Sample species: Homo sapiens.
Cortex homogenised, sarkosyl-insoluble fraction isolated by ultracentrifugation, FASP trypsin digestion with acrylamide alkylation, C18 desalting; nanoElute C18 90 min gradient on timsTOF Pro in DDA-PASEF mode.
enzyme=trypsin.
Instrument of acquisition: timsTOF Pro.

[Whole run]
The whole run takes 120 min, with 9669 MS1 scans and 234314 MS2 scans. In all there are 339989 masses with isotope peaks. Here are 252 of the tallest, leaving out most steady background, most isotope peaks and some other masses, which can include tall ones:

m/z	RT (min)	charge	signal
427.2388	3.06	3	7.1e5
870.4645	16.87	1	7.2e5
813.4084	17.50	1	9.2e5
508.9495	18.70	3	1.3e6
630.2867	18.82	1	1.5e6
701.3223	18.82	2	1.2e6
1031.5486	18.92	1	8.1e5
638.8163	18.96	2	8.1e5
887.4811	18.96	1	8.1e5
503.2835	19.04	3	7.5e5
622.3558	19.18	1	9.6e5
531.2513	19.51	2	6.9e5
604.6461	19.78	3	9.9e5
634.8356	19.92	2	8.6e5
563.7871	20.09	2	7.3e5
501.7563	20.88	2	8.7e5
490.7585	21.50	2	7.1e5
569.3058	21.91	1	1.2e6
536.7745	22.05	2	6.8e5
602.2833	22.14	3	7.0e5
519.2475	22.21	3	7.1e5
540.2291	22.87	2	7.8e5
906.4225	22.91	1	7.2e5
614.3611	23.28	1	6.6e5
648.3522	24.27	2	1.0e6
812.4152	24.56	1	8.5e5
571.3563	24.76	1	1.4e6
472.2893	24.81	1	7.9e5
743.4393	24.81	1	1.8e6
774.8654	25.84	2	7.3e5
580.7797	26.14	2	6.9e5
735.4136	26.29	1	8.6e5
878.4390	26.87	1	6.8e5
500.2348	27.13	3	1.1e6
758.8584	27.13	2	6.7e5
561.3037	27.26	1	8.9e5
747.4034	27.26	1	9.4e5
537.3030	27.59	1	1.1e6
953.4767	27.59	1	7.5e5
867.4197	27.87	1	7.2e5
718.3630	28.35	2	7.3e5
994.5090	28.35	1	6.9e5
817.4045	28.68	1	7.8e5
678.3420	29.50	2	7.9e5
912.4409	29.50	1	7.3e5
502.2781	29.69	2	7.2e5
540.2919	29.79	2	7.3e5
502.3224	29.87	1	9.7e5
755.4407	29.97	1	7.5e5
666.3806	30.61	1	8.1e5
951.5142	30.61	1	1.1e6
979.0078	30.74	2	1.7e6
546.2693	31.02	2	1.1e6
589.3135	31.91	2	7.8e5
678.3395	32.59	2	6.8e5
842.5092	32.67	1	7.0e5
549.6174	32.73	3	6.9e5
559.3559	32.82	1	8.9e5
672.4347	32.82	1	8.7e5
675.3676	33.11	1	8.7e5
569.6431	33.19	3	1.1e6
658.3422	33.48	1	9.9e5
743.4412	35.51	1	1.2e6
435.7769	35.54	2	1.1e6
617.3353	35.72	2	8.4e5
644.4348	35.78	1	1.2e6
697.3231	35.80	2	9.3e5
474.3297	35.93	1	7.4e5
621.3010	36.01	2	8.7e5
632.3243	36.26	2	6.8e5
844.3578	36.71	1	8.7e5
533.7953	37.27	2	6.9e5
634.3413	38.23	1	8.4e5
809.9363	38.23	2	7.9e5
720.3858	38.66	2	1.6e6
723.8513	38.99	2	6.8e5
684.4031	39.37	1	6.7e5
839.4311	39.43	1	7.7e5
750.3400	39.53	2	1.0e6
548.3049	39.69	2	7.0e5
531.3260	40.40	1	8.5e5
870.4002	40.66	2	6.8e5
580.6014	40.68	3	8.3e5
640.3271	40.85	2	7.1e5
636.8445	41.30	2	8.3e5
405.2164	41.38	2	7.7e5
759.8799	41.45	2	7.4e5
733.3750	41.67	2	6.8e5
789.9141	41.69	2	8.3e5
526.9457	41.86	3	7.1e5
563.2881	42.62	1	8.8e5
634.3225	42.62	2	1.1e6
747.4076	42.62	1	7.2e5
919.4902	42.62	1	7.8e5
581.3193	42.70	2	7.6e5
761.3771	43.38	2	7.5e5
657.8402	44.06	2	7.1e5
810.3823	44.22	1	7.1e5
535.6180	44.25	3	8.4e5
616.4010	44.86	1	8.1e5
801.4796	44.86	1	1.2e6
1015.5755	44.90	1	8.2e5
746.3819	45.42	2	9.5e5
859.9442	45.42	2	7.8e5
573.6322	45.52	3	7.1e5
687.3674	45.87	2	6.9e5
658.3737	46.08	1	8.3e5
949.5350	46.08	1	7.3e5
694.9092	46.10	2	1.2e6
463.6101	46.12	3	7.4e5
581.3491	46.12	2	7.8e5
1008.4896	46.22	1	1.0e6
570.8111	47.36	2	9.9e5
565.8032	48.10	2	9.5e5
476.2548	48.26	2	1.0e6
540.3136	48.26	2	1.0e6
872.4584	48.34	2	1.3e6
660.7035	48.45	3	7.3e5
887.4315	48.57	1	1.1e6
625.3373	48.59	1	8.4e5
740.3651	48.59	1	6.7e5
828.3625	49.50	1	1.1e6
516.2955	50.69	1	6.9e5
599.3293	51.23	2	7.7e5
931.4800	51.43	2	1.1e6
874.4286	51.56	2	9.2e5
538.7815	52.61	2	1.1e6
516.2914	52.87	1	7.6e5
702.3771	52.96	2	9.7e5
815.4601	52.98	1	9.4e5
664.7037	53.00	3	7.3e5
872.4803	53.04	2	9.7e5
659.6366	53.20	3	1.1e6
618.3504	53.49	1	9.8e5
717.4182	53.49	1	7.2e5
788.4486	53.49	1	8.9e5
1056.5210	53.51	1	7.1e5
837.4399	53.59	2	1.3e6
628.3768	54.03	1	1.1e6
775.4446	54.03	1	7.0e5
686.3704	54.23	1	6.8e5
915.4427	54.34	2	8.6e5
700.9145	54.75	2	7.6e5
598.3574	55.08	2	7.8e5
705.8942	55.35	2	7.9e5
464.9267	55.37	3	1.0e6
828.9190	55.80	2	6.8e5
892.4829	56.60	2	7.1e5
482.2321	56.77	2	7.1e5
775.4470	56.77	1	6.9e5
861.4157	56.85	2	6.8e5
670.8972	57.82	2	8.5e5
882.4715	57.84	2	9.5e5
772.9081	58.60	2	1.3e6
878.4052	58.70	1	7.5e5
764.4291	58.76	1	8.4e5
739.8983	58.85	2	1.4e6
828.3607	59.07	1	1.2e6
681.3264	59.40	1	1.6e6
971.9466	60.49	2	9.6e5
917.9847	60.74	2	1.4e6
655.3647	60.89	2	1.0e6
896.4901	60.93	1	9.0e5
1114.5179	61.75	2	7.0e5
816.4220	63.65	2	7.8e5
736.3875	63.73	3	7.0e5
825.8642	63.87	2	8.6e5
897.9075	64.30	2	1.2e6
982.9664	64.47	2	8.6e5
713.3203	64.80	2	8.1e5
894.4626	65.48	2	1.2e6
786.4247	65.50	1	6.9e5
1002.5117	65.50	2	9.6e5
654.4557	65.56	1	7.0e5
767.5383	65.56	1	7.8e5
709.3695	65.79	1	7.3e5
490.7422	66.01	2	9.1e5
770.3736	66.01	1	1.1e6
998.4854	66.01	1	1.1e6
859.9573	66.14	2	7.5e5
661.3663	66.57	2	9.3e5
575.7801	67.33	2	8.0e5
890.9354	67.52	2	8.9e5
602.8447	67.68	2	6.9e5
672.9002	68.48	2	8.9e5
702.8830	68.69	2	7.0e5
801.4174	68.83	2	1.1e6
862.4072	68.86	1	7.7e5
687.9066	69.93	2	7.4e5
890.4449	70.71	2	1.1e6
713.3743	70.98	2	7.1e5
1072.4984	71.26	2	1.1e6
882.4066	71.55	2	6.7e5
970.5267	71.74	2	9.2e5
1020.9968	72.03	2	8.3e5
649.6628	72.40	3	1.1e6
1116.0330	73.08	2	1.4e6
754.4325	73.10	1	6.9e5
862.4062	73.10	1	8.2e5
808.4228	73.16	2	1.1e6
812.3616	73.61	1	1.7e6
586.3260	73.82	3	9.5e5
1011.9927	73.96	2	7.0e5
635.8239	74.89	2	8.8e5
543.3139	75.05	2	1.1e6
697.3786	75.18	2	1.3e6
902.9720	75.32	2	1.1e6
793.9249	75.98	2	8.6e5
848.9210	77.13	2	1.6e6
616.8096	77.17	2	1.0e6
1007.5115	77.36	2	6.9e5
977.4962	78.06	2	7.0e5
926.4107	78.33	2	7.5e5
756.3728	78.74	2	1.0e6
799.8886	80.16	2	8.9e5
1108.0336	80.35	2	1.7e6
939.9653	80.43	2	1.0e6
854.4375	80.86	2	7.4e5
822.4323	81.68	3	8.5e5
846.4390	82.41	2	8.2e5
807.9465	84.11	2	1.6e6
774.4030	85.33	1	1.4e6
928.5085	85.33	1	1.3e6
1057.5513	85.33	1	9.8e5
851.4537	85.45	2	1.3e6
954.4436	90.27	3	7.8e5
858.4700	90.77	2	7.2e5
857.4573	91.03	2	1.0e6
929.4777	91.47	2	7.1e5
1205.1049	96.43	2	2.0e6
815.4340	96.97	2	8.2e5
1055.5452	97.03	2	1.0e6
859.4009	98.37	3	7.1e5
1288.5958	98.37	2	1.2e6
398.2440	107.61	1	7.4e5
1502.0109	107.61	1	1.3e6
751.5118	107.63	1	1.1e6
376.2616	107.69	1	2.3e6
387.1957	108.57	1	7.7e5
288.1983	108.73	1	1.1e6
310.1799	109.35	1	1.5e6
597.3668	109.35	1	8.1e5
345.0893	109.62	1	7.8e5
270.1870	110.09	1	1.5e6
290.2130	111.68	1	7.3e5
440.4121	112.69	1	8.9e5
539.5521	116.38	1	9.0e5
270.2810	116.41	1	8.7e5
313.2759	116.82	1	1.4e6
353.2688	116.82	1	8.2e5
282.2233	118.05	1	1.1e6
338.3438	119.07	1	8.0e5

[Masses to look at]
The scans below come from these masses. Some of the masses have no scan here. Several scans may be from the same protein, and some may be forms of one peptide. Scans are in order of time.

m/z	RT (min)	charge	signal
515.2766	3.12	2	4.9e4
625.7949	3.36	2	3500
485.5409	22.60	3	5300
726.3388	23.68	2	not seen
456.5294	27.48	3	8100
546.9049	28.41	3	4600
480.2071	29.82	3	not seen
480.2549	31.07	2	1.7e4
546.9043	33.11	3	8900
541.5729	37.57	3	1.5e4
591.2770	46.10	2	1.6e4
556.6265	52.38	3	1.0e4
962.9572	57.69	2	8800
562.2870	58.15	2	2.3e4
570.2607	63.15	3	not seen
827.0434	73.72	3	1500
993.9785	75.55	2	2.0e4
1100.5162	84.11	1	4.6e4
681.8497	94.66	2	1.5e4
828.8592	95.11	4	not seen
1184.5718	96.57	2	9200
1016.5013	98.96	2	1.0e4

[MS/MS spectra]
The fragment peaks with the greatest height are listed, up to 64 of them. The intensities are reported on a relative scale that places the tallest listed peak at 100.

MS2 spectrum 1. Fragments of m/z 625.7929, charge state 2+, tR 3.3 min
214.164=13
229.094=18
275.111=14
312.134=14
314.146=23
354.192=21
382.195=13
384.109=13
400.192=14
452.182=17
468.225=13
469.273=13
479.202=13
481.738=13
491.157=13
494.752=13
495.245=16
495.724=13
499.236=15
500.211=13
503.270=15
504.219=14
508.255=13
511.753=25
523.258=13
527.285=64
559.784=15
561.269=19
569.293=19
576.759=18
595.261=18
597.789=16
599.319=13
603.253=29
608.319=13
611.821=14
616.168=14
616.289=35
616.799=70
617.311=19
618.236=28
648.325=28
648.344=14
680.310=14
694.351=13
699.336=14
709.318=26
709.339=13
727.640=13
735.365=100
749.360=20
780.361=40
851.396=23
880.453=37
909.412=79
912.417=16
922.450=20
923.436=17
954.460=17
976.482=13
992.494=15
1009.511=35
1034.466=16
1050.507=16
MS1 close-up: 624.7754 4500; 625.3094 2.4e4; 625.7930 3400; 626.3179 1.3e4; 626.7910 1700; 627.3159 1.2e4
Proposed peptides:
#1 GGNLC[+71.0371]SGGASTAGK (90%)
Interpreted peaks:
229.094,b3+
511.753,y11++
603.253,b6+
616.799,precursor-H2O++
648.325,y8+
735.365,y9+
909.412,y10+

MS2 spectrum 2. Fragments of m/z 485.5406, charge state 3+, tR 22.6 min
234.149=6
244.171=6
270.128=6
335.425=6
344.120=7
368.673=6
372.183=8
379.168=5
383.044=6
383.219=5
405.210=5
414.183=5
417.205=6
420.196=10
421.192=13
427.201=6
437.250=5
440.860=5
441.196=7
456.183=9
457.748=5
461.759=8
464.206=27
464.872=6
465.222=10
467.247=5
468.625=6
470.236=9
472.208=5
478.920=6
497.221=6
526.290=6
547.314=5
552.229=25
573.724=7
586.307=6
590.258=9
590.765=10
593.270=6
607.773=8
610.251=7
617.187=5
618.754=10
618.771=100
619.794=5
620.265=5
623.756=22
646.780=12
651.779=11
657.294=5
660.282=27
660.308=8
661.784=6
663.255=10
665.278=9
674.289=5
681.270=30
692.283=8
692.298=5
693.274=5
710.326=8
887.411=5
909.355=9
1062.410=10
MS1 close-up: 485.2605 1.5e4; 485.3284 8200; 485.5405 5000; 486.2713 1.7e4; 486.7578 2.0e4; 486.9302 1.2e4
Proposed peptides:
#1 AM[+15.9949]GNRPMEMMDR (99%)
Interpreted peaks:
421.192,y3+
464.206,precursor-CH4SO+++
552.229,y4+
590.258,y9++
590.765,y9++ isotope
610.251,y10-NH3++
618.771,y10++
663.255,y5-H2O+
681.270,y5+
692.283,y11++
909.355,y7+

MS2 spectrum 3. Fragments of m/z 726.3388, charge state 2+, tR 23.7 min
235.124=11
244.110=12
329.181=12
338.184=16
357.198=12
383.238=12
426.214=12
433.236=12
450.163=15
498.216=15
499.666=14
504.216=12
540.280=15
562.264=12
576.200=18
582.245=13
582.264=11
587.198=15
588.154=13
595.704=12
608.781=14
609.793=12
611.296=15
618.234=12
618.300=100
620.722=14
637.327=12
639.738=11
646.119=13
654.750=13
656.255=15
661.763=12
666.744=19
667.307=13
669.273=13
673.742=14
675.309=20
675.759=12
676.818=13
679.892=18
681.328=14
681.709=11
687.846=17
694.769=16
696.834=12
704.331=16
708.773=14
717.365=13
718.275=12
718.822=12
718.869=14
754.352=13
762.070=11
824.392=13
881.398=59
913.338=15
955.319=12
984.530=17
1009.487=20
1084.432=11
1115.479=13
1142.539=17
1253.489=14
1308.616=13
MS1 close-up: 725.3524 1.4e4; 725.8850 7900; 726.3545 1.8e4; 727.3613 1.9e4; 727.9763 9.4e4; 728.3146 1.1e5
Proposed peptides:
#1 TDPEKGEIEDYR (99%)
Interpreted peaks:
338.184,y2+
582.245,y4+
609.793,y10-NH3++
618.300,y10++
667.307,y11-NH3++
824.392,y6+
881.398,y7+
1009.487,y8+

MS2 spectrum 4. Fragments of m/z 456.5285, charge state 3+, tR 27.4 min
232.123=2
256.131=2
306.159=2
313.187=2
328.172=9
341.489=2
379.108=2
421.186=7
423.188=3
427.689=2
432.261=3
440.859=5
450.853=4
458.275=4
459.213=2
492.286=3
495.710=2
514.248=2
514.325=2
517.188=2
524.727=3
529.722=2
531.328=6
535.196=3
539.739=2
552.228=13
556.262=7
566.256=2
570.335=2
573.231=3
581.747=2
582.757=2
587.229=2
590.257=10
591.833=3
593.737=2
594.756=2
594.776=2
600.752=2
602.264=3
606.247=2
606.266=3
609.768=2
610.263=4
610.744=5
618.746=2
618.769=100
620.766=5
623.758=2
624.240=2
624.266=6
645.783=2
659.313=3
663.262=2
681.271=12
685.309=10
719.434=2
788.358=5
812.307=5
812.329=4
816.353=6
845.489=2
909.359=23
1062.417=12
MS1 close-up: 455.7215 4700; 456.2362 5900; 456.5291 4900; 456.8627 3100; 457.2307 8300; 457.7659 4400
Against scan 2, the neutral mass is about 87.04 Da lighter. Shared peaks include scan 2's y3+, y4+, y5+, y7+, y9++ and y10++.
Proposed peptides:
#1 MGNRPMEMMDR (98%)
Interpreted peaks:
328.172,internal-GNR
421.186,y3+
450.853,precursor-NH3+++
459.213,b4+
514.248,internal-RPME
524.727,y8-NH3++
535.196,y4-NH3+
552.228,y4+
556.262,b5+
581.747,y9-NH3++
590.257,y9++
609.768,y10-H2O++
610.263,y10-NH3++
618.769,y10++
663.262,y5-H2O+
681.271,y5+
788.358,a7+
812.307,y6+
816.353,b7+
909.359,y7+

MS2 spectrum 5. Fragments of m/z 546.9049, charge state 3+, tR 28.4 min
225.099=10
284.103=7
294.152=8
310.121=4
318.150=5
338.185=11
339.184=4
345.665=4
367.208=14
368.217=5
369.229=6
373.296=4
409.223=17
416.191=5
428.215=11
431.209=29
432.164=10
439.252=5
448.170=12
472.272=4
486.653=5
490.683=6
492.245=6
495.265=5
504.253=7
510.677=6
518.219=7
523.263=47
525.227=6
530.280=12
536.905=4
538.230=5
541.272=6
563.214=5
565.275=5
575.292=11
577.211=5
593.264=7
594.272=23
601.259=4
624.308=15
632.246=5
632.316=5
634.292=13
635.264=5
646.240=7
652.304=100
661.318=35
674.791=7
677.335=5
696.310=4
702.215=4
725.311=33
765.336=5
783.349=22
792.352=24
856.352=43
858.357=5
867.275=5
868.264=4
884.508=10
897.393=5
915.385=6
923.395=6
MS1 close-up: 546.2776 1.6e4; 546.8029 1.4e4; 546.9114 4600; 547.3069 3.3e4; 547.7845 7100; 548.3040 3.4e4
Proposed peptides:
#1 SHLANEMMMYHM[+15.9949]K (99%)
Interpreted peaks:
225.099,b2+
294.152,y2+
338.185,b3+
367.208,y3-CH4SO+
409.223,b4+
428.215,internal-LANE
431.209,y3+
448.170,internal-YHM[+15.9949]
523.263,b5+
563.214,internal-MMYH
594.272,y4+
624.308,a6+
634.292,b6-H2O+
652.304,b6+
661.318,y5-CH4SO+
725.311,y5+
765.336,b7-H2O+
783.349,b7+
792.352,y6-CH4SO+
856.352,y6+
923.395,y7-CH4SO+

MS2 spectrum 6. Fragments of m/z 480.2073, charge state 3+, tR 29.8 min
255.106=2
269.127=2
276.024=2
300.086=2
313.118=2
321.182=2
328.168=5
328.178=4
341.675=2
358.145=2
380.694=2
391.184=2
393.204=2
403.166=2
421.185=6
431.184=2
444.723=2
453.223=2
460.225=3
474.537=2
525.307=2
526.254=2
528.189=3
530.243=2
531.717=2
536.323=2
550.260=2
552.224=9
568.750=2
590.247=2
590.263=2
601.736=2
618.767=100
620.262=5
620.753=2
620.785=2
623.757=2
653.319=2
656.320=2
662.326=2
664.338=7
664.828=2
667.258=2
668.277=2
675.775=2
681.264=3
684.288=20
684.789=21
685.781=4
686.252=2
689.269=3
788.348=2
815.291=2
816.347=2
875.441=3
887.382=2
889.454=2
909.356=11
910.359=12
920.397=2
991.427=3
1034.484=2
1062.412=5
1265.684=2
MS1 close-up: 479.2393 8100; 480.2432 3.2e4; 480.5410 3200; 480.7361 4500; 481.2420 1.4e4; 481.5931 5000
Against scan 2, the neutral mass is about 16.00 Da lighter. Shared peaks include that scan's y3+, y4+, y5+, y7+, y9++ and y10++. Shifted by that mass, divided by the ion's charge: scan 2's y11++ to 684.288.
Proposed peptides:
#1 AMGNRPMEMMDR (99%)
Interpreted peaks:
328.168,internal-GNR
421.185,y3+
474.537,precursor-NH3+++
530.243,b5+
552.224,y4+
590.263,y9++
618.767,y10++
675.775,y11-NH3++
681.264,y5+
684.288,y11++
684.789,y11++ isotope
887.382,b8+
909.356,y7+
910.359,y7+ isotope

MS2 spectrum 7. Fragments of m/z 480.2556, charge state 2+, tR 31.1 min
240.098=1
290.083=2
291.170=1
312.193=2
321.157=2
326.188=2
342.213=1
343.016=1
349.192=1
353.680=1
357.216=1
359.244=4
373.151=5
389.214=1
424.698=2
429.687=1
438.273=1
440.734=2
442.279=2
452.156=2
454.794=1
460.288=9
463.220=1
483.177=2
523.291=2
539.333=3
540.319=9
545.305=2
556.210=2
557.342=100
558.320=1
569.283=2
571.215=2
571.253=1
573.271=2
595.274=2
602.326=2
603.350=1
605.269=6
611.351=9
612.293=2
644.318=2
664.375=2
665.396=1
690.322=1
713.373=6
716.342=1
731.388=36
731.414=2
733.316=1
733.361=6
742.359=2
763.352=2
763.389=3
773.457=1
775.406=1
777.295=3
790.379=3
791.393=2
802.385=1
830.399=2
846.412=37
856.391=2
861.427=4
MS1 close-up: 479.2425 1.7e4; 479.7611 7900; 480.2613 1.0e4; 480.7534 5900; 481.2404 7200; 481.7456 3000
Proposed peptides:
#1 IDC[+71.0371]PTLAR (99%)
Interpreted peaks:
290.083,internal-DC[+71.0371]
312.193,internal-PTL
342.213,y3-NH3+
359.244,y3+
442.279,y4-H2O+
460.288,y4+
539.333,y5-H2O+
540.319,y5-NH3+
557.342,y5+
713.373,y6-H2O+
731.388,y6+
846.412,y7+

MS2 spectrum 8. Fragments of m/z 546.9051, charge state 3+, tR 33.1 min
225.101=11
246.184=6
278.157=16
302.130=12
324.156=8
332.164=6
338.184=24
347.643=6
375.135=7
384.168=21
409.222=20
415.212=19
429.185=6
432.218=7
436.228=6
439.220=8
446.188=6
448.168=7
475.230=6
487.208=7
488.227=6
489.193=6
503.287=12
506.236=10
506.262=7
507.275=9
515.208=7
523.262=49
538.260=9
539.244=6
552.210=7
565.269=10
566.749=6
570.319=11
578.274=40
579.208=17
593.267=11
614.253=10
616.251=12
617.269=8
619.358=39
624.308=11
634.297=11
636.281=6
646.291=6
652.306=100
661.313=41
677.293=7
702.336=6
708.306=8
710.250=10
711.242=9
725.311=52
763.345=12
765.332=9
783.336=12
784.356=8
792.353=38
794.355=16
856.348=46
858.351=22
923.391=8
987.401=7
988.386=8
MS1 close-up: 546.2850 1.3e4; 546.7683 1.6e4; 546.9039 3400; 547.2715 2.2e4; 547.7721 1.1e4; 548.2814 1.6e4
Same precursor as scan 5, but 5 min later. A modification may sit on another residue here, which would move the fragments between the two sites. The peaks in common include that scan's b2+, b3+, b4+, b5+, b6+, b7+, y5+ and y6+.
Proposed peptides:
#1 SHLANEMMM[+15.9949]YHMK (98%)
Interpreted peaks:
225.101,b2+
278.157,y2+
338.184,b3+
375.135,internal-NEM
409.222,b4+
415.212,y3+
436.228,internal-HLAN
448.168,internal-M[+15.9949]YH
506.236,b5-NH3+
523.262,b5+
578.274,y4+
579.208,internal-MM[+15.9949]YH
624.308,a6+
634.297,b6-H2O+
652.306,b6+
661.313,y5-CH4SO+
725.311,y5+
765.332,b7-H2O+
783.336,b7+
792.353,y6-CH4SO+
856.348,y6+
923.391,y7-CH4SO+
987.401,y7+

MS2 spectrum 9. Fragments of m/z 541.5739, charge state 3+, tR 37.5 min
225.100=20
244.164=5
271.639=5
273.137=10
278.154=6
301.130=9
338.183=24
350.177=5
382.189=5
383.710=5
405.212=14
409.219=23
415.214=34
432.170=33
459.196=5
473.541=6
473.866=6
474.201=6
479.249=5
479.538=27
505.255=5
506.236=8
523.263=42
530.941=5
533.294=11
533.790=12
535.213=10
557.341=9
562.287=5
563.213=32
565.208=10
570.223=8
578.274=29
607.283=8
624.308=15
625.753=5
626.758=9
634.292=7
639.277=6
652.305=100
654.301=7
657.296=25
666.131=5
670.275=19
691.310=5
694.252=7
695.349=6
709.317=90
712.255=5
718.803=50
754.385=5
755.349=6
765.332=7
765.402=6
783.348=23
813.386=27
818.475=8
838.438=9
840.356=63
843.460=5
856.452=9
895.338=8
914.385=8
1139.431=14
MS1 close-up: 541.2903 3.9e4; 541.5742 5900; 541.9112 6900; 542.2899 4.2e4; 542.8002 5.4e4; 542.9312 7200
Against scan 5, the neutral mass is about 15.99 Da lighter. Shared peaks include scan 5's b2+, b3+, b4+, b5+, b6+ and b7+. Shifted by that mass: that scan's y2+ to 278.154, y3+ to 415.214, y4+ to 578.274, y5+ to 709.317, y6+ to 840.356.
Proposed peptides:
#1 SHLANEMMMYHMK (99%)
Interpreted peaks:
225.100,b2+
273.137,internal-YH-CO
278.154,y2+
301.130,internal-YH
338.183,b3+
409.219,b4+
415.214,y3+
432.170,internal-MYH
505.255,b5-H2O+
506.236,b5-NH3+
523.263,b5+
563.213,internal-MMYH
578.274,y4+
624.308,a6+
634.292,b6-H2O+
652.305,b6+
709.317,y5+
755.349,a7+
765.332,b7-H2O+
783.348,b7+
840.356,y6+
914.385,b8+

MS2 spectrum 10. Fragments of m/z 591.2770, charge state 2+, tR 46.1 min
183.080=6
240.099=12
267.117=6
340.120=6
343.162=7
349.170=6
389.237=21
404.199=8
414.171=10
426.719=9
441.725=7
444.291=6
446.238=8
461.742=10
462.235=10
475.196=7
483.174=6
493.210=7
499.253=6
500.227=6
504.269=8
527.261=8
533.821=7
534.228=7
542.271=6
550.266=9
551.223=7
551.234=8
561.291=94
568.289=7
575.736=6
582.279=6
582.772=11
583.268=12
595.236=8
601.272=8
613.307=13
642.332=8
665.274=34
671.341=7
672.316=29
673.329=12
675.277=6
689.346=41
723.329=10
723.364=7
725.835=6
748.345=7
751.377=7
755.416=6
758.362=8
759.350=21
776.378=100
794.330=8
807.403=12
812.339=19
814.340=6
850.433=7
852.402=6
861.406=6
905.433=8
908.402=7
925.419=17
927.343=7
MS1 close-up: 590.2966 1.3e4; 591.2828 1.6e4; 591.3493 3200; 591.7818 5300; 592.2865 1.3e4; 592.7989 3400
Proposed peptides: no confident match

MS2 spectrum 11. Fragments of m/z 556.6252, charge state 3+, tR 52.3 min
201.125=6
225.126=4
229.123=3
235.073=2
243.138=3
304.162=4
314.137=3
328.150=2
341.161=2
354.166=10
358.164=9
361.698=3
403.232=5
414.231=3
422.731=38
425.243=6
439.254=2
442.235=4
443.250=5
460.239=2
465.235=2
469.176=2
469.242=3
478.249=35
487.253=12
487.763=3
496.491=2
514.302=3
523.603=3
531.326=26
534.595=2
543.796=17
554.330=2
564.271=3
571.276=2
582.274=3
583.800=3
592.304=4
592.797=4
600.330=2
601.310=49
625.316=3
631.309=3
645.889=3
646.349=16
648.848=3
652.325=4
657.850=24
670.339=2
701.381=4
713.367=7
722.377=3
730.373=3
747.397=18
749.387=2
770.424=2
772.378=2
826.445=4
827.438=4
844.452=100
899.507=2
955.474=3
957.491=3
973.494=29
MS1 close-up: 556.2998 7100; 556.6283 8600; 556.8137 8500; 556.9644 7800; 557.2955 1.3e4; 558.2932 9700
Proposed peptides: no peptide assigned

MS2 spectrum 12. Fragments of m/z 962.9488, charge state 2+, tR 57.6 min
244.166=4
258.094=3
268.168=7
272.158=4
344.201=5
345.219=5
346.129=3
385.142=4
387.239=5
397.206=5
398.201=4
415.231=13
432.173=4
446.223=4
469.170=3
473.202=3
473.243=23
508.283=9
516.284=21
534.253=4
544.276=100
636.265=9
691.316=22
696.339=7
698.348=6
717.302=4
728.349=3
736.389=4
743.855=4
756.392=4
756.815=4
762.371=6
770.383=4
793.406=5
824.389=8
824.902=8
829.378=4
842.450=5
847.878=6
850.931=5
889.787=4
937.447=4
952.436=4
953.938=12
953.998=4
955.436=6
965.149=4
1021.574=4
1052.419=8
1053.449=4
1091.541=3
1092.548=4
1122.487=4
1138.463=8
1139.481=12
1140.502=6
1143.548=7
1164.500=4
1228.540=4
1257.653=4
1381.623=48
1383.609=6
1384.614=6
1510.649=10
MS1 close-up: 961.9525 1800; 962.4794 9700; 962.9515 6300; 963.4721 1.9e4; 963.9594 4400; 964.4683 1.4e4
Proposed peptides:
#1 APVFEPGGSMQQGMYTPK (98%)
Interpreted peaks:
244.166,y2+
268.168,b3+
345.219,y3+
387.239,a4+
415.231,b4+
473.243,internal-PVFE
508.283,y4+
516.284,a5+
544.276,b5+
691.316,y13++
696.339,y6+
698.348,b7+
824.389,y7+
829.378,y15++
953.938,precursor-H2O++
955.436,b10-H2O+
1381.623,y13+
1510.649,y14+

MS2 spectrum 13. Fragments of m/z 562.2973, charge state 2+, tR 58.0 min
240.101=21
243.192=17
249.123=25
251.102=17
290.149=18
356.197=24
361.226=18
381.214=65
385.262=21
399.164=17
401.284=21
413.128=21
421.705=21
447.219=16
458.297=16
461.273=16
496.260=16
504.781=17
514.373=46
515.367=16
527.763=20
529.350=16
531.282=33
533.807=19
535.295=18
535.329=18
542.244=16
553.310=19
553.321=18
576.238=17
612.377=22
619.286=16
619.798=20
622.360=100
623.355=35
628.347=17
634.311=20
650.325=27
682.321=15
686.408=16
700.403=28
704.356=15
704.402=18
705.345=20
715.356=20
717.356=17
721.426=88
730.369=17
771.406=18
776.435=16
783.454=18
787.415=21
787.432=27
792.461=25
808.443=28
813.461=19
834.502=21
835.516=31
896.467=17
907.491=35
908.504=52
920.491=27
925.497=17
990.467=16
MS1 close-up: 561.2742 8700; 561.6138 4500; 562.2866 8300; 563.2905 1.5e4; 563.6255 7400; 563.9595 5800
Proposed peptides:
#1 DC[+71.0371]LVLQSFK (99%)
Interpreted peaks:
381.214,y3+
496.260,y8-NH3++
504.781,y8++
622.360,y5+
704.402,y6-NH3+
721.426,y6+
834.502,y7+

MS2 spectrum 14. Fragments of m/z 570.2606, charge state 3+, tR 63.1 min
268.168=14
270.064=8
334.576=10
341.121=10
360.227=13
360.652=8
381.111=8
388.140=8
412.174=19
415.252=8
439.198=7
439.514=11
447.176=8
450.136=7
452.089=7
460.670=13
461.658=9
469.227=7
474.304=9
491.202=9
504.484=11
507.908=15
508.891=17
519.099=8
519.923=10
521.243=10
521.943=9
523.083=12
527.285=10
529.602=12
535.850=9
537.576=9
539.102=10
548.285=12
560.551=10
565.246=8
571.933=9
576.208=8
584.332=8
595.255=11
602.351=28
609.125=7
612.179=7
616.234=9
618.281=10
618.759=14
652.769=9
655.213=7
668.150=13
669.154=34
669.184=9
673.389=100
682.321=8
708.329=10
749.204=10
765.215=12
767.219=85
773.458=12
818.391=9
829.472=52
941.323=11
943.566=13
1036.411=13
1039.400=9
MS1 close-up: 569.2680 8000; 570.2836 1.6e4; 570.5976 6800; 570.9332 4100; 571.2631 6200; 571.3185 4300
Proposed peptides:
#1 NENQEVIGVAELVNK plus an iron(III) ion in place of three protons (+52.911 Da), site not determined (90%)
Interpreted peaks:
360.227,y3+
539.102,b4+
584.332,y5-H2O+
602.351,y5+
668.150,b5+
673.389,y6+
749.204,b6-H2O+
767.219,b6+
829.472,y8+
1036.411,b9+

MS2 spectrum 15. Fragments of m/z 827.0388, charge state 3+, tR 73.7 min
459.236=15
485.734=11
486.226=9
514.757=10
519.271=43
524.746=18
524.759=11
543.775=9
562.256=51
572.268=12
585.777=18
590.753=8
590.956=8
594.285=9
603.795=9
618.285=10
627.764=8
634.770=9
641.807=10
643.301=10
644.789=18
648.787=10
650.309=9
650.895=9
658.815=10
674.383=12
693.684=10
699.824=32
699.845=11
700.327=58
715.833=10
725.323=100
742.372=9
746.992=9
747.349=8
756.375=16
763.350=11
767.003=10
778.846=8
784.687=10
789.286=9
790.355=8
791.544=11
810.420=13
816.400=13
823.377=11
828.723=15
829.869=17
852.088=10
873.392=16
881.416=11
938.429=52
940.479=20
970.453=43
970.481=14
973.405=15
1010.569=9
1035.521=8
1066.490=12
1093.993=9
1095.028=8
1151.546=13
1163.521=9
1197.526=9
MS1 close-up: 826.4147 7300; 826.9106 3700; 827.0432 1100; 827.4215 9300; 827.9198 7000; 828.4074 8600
Proposed peptides:
#1 LDMVPHLETDMMQGGVYGSGGER (90%)
Interpreted peaks:
459.236,b4+
524.746,y11-H2O++
562.256,y6+
590.753,y12-NH3++
725.323,y7+
881.416,y9+
938.429,y10+
1066.490,y11+
1151.546,b10+
1197.526,y12+

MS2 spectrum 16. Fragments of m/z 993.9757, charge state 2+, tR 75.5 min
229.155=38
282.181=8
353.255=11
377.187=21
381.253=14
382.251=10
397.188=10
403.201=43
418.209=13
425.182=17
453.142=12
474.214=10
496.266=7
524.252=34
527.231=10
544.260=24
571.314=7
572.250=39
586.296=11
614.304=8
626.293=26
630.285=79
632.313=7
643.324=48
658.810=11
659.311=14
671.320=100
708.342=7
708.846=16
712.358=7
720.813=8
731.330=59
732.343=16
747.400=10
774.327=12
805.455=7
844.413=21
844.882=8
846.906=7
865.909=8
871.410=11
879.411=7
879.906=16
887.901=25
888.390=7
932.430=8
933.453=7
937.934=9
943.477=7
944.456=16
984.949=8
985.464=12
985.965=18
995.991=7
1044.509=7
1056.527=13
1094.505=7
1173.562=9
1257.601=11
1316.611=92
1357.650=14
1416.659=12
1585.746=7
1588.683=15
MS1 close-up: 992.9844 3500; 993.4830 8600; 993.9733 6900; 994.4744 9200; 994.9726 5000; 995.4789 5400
Proposed peptides:
#1 IVSVGDDQEIHIYDC[+71.0371]PI (95%)
Interpreted peaks:
229.155,y2+
282.181,b3-H2O+
381.253,b4-H2O+
403.201,y3+
571.314,b6+
879.906,b15++
887.901,y15++
985.464,precursor-NH3++
985.965,precursor-NH3++ isotope
1044.509,y8+
1056.527,b10+
1173.562,y9+
1416.659,y11+
1588.683,y13+
Probable co-eluting peptide: FFGGYVPEM[+15.9949]VLTPDDQR (2+), giving b5+ 572.250, y5+ 630.285, b6+ 671.320, y6+ 731.330, y7+ 844.413, y11+ 1316.611, b12+ 1357.650

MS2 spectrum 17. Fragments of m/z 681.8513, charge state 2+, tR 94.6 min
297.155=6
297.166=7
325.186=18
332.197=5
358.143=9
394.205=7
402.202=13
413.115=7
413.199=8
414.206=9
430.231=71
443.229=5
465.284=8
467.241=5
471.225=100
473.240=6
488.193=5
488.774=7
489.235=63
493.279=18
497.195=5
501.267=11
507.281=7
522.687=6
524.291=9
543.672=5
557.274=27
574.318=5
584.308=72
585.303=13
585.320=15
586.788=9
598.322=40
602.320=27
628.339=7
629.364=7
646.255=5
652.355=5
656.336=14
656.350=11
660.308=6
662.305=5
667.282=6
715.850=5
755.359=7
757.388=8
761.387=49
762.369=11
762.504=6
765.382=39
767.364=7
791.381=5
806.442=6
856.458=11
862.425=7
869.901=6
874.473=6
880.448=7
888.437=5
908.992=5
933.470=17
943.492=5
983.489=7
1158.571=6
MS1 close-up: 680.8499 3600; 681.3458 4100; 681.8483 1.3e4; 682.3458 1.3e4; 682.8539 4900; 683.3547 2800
Proposed peptides: unidentified

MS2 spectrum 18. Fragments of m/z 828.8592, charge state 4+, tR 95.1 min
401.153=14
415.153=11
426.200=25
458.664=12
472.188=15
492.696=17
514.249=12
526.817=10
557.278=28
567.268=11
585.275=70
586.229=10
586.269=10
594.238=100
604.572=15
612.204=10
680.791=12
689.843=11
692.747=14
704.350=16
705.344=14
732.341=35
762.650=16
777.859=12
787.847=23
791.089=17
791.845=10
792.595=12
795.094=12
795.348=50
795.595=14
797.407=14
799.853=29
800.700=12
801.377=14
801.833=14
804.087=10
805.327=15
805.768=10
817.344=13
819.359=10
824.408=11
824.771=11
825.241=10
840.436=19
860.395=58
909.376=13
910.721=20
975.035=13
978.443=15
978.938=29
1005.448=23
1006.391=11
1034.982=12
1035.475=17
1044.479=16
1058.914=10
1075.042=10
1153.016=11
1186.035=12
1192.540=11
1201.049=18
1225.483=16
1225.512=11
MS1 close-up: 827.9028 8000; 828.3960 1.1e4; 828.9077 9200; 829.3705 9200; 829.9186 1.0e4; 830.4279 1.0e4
Proposed peptides:
#1 GGWGGGGGGWGGGGGGGGGWGGGGGGGRGGFQ[+0.9840]GRGDYGGR selected as M+2 (30%)
#2 GGWGGGGGGWGGGGGGGGGWGGGGGGGRGGFQGRGDYGGR selected as M+3 (5%)
Interpreted peaks (best match):
472.188,b6+
586.229,b8+
777.859,y16++

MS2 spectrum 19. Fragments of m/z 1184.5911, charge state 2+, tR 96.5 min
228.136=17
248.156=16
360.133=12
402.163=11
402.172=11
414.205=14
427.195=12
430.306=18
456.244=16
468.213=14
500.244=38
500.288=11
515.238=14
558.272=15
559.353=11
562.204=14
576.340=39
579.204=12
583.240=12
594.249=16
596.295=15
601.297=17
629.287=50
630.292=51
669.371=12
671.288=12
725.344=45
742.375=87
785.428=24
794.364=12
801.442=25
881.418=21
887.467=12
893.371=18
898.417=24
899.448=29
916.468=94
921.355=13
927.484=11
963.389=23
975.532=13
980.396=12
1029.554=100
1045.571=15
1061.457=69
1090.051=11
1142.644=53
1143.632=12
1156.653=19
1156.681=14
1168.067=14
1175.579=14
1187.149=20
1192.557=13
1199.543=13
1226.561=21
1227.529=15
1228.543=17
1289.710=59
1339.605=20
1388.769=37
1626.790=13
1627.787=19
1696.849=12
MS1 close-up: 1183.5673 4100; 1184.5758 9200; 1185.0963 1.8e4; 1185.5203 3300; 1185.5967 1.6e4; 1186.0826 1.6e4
Proposed peptides:
#1 NLSNAEIC[+47.9847]SVFLLDQNELVAK (90%)
Interpreted peaks:
228.136,b2+
402.163,internal-SNAE
430.306,y4+
456.244,internal-NELV
500.244,b5+
559.353,y5+
629.287,b6+
725.344,b7-NH3+
742.375,b7+
801.442,y7+
893.371,b8+
899.448,y8-NH3+
916.468,y8+
963.389,b9-NH3+
980.396,b9+
1029.554,y9+
1061.457,b10-H2O+
1142.644,y10+
1175.579,precursor-H2O++
1289.710,y11+
1339.605,b12+
1388.769,y12+
1626.790,y14+
1627.787,y14+ isotope

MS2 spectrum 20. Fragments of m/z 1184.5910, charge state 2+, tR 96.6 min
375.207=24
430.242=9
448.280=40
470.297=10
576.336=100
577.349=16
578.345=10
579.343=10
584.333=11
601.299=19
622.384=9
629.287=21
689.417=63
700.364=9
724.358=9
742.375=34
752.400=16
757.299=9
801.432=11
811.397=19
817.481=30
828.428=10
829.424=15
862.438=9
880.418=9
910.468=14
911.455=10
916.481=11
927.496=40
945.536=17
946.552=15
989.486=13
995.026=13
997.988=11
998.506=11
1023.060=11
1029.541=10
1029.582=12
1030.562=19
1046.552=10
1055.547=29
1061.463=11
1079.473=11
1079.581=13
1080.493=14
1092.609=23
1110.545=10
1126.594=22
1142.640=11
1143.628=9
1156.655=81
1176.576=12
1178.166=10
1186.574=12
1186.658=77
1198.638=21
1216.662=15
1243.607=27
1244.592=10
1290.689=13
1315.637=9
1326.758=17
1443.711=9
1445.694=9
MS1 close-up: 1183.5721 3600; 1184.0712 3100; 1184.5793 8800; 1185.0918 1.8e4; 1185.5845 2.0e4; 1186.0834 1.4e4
Proposed peptides:
#1 NLSNAEIC[+47.9847]SVFLLDQNELVAK (40%)
Interpreted peaks:
629.287,b6+
724.358,b7-H2O+
742.375,b7+
801.432,y7+
916.481,y8+
1029.541,y9+
1061.463,b10-H2O+
1079.473,b10+
1142.640,y10+

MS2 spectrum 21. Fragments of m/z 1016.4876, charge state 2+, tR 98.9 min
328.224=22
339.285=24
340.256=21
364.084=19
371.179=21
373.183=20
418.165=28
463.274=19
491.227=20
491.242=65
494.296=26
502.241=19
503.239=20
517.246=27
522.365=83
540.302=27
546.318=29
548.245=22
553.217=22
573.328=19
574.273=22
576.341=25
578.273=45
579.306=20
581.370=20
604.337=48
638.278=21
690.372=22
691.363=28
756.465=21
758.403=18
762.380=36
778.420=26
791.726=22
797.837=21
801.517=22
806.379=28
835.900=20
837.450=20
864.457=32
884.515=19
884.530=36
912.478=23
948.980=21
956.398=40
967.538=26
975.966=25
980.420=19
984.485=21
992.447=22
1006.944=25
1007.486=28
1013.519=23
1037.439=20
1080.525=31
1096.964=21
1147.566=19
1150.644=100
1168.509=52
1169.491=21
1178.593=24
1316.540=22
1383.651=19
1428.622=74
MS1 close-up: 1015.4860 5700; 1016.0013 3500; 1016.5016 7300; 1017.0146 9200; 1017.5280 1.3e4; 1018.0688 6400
Proposed peptides:
#1 LLLC[+47.9847]LLM[+15.9949]TSC[+71.0371]DLSDQTK (85%)
Interpreted peaks:
340.256,b3+
491.242,y4+
576.341,a5+
578.273,y5+
604.337,b5+
691.363,y6+
806.379,y7+
864.457,b7+
980.420,y8+
984.485,precursor-CH4SO++
1007.486,precursor-H2O++
1168.509,y10+
1428.622,y12+

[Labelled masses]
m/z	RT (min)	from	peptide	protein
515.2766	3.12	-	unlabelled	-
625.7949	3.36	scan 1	GGNLC[+71.0371]SGGASTAGK	UBR3
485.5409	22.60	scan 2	AM[+15.9949]GNRPMEMMDR	PDE2A
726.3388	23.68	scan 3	TDPEKGEIEDYR	PNPT1
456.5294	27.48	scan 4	MGNRPMEMMDR	PDE2A
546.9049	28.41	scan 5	SHLANEMMMYHM[+15.9949]K	PDE2A
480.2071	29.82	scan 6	AMGNRPMEMMDR	PDE2A
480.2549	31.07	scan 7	IDC[+71.0371]PTLAR	PDE2A
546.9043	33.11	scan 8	SHLANEMMM[+15.9949]YHMK	PDE2A
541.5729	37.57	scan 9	SHLANEMMMYHMK	PDE2A
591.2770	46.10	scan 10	unlabelled	-
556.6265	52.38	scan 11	unlabelled	-
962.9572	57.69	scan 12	APVFEPGGSMQQGMYTPK	UBR3
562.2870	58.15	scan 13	DC[+71.0371]LVLQSFK	PIPSL (or a close relative)
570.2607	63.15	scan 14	NENQEVIGVAELVNK, carrying an iron(III) ion in place of three protons (+52.911 Da) at an undetermined site	PDE2A
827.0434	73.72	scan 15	LDMVPHLETDMMQGGVYGSGGER	AKAP8L
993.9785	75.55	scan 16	IVSVGDDQEIHIYDC[+71.0371]PI	SKIC8
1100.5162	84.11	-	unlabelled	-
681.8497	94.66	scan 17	unlabelled	-
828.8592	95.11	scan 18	GGWGGGGGGWGGGGGGGGGWGGGGGGGRGGFQ[+0.9840]GRGDYGGR selected as M+2 (only a guess)	FAM98B, if the peptide is right
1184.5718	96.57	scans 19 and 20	NLSNAEIC[+47.9847]SVFLLDQNELVAK	PDE2A
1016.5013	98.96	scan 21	LLLC[+47.9847]LLM[+15.9949]TSC[+71.0371]DLSDQTK	PDE2A

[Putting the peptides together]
- Scans 1 and 12: 2 peptides of E3 ubiquitin-protein ligase UBR3 (UBR3, Q6ZT12). These scans cover residues 838-855 and 1467-1480 of its 1888 residues.
- Scans 2, 4, 5, 6, 7, 8, 9, 14, 19 and 21: 7 peptides of cGMP-dependent 3',5'-cyclic phosphodiesterase (PDE2A, O00408). These scans cover residues 423-443, 509-523, 564-576, 634-641, 798-814 and 839-850 of its 941 residues. Scan 20 may belong here too.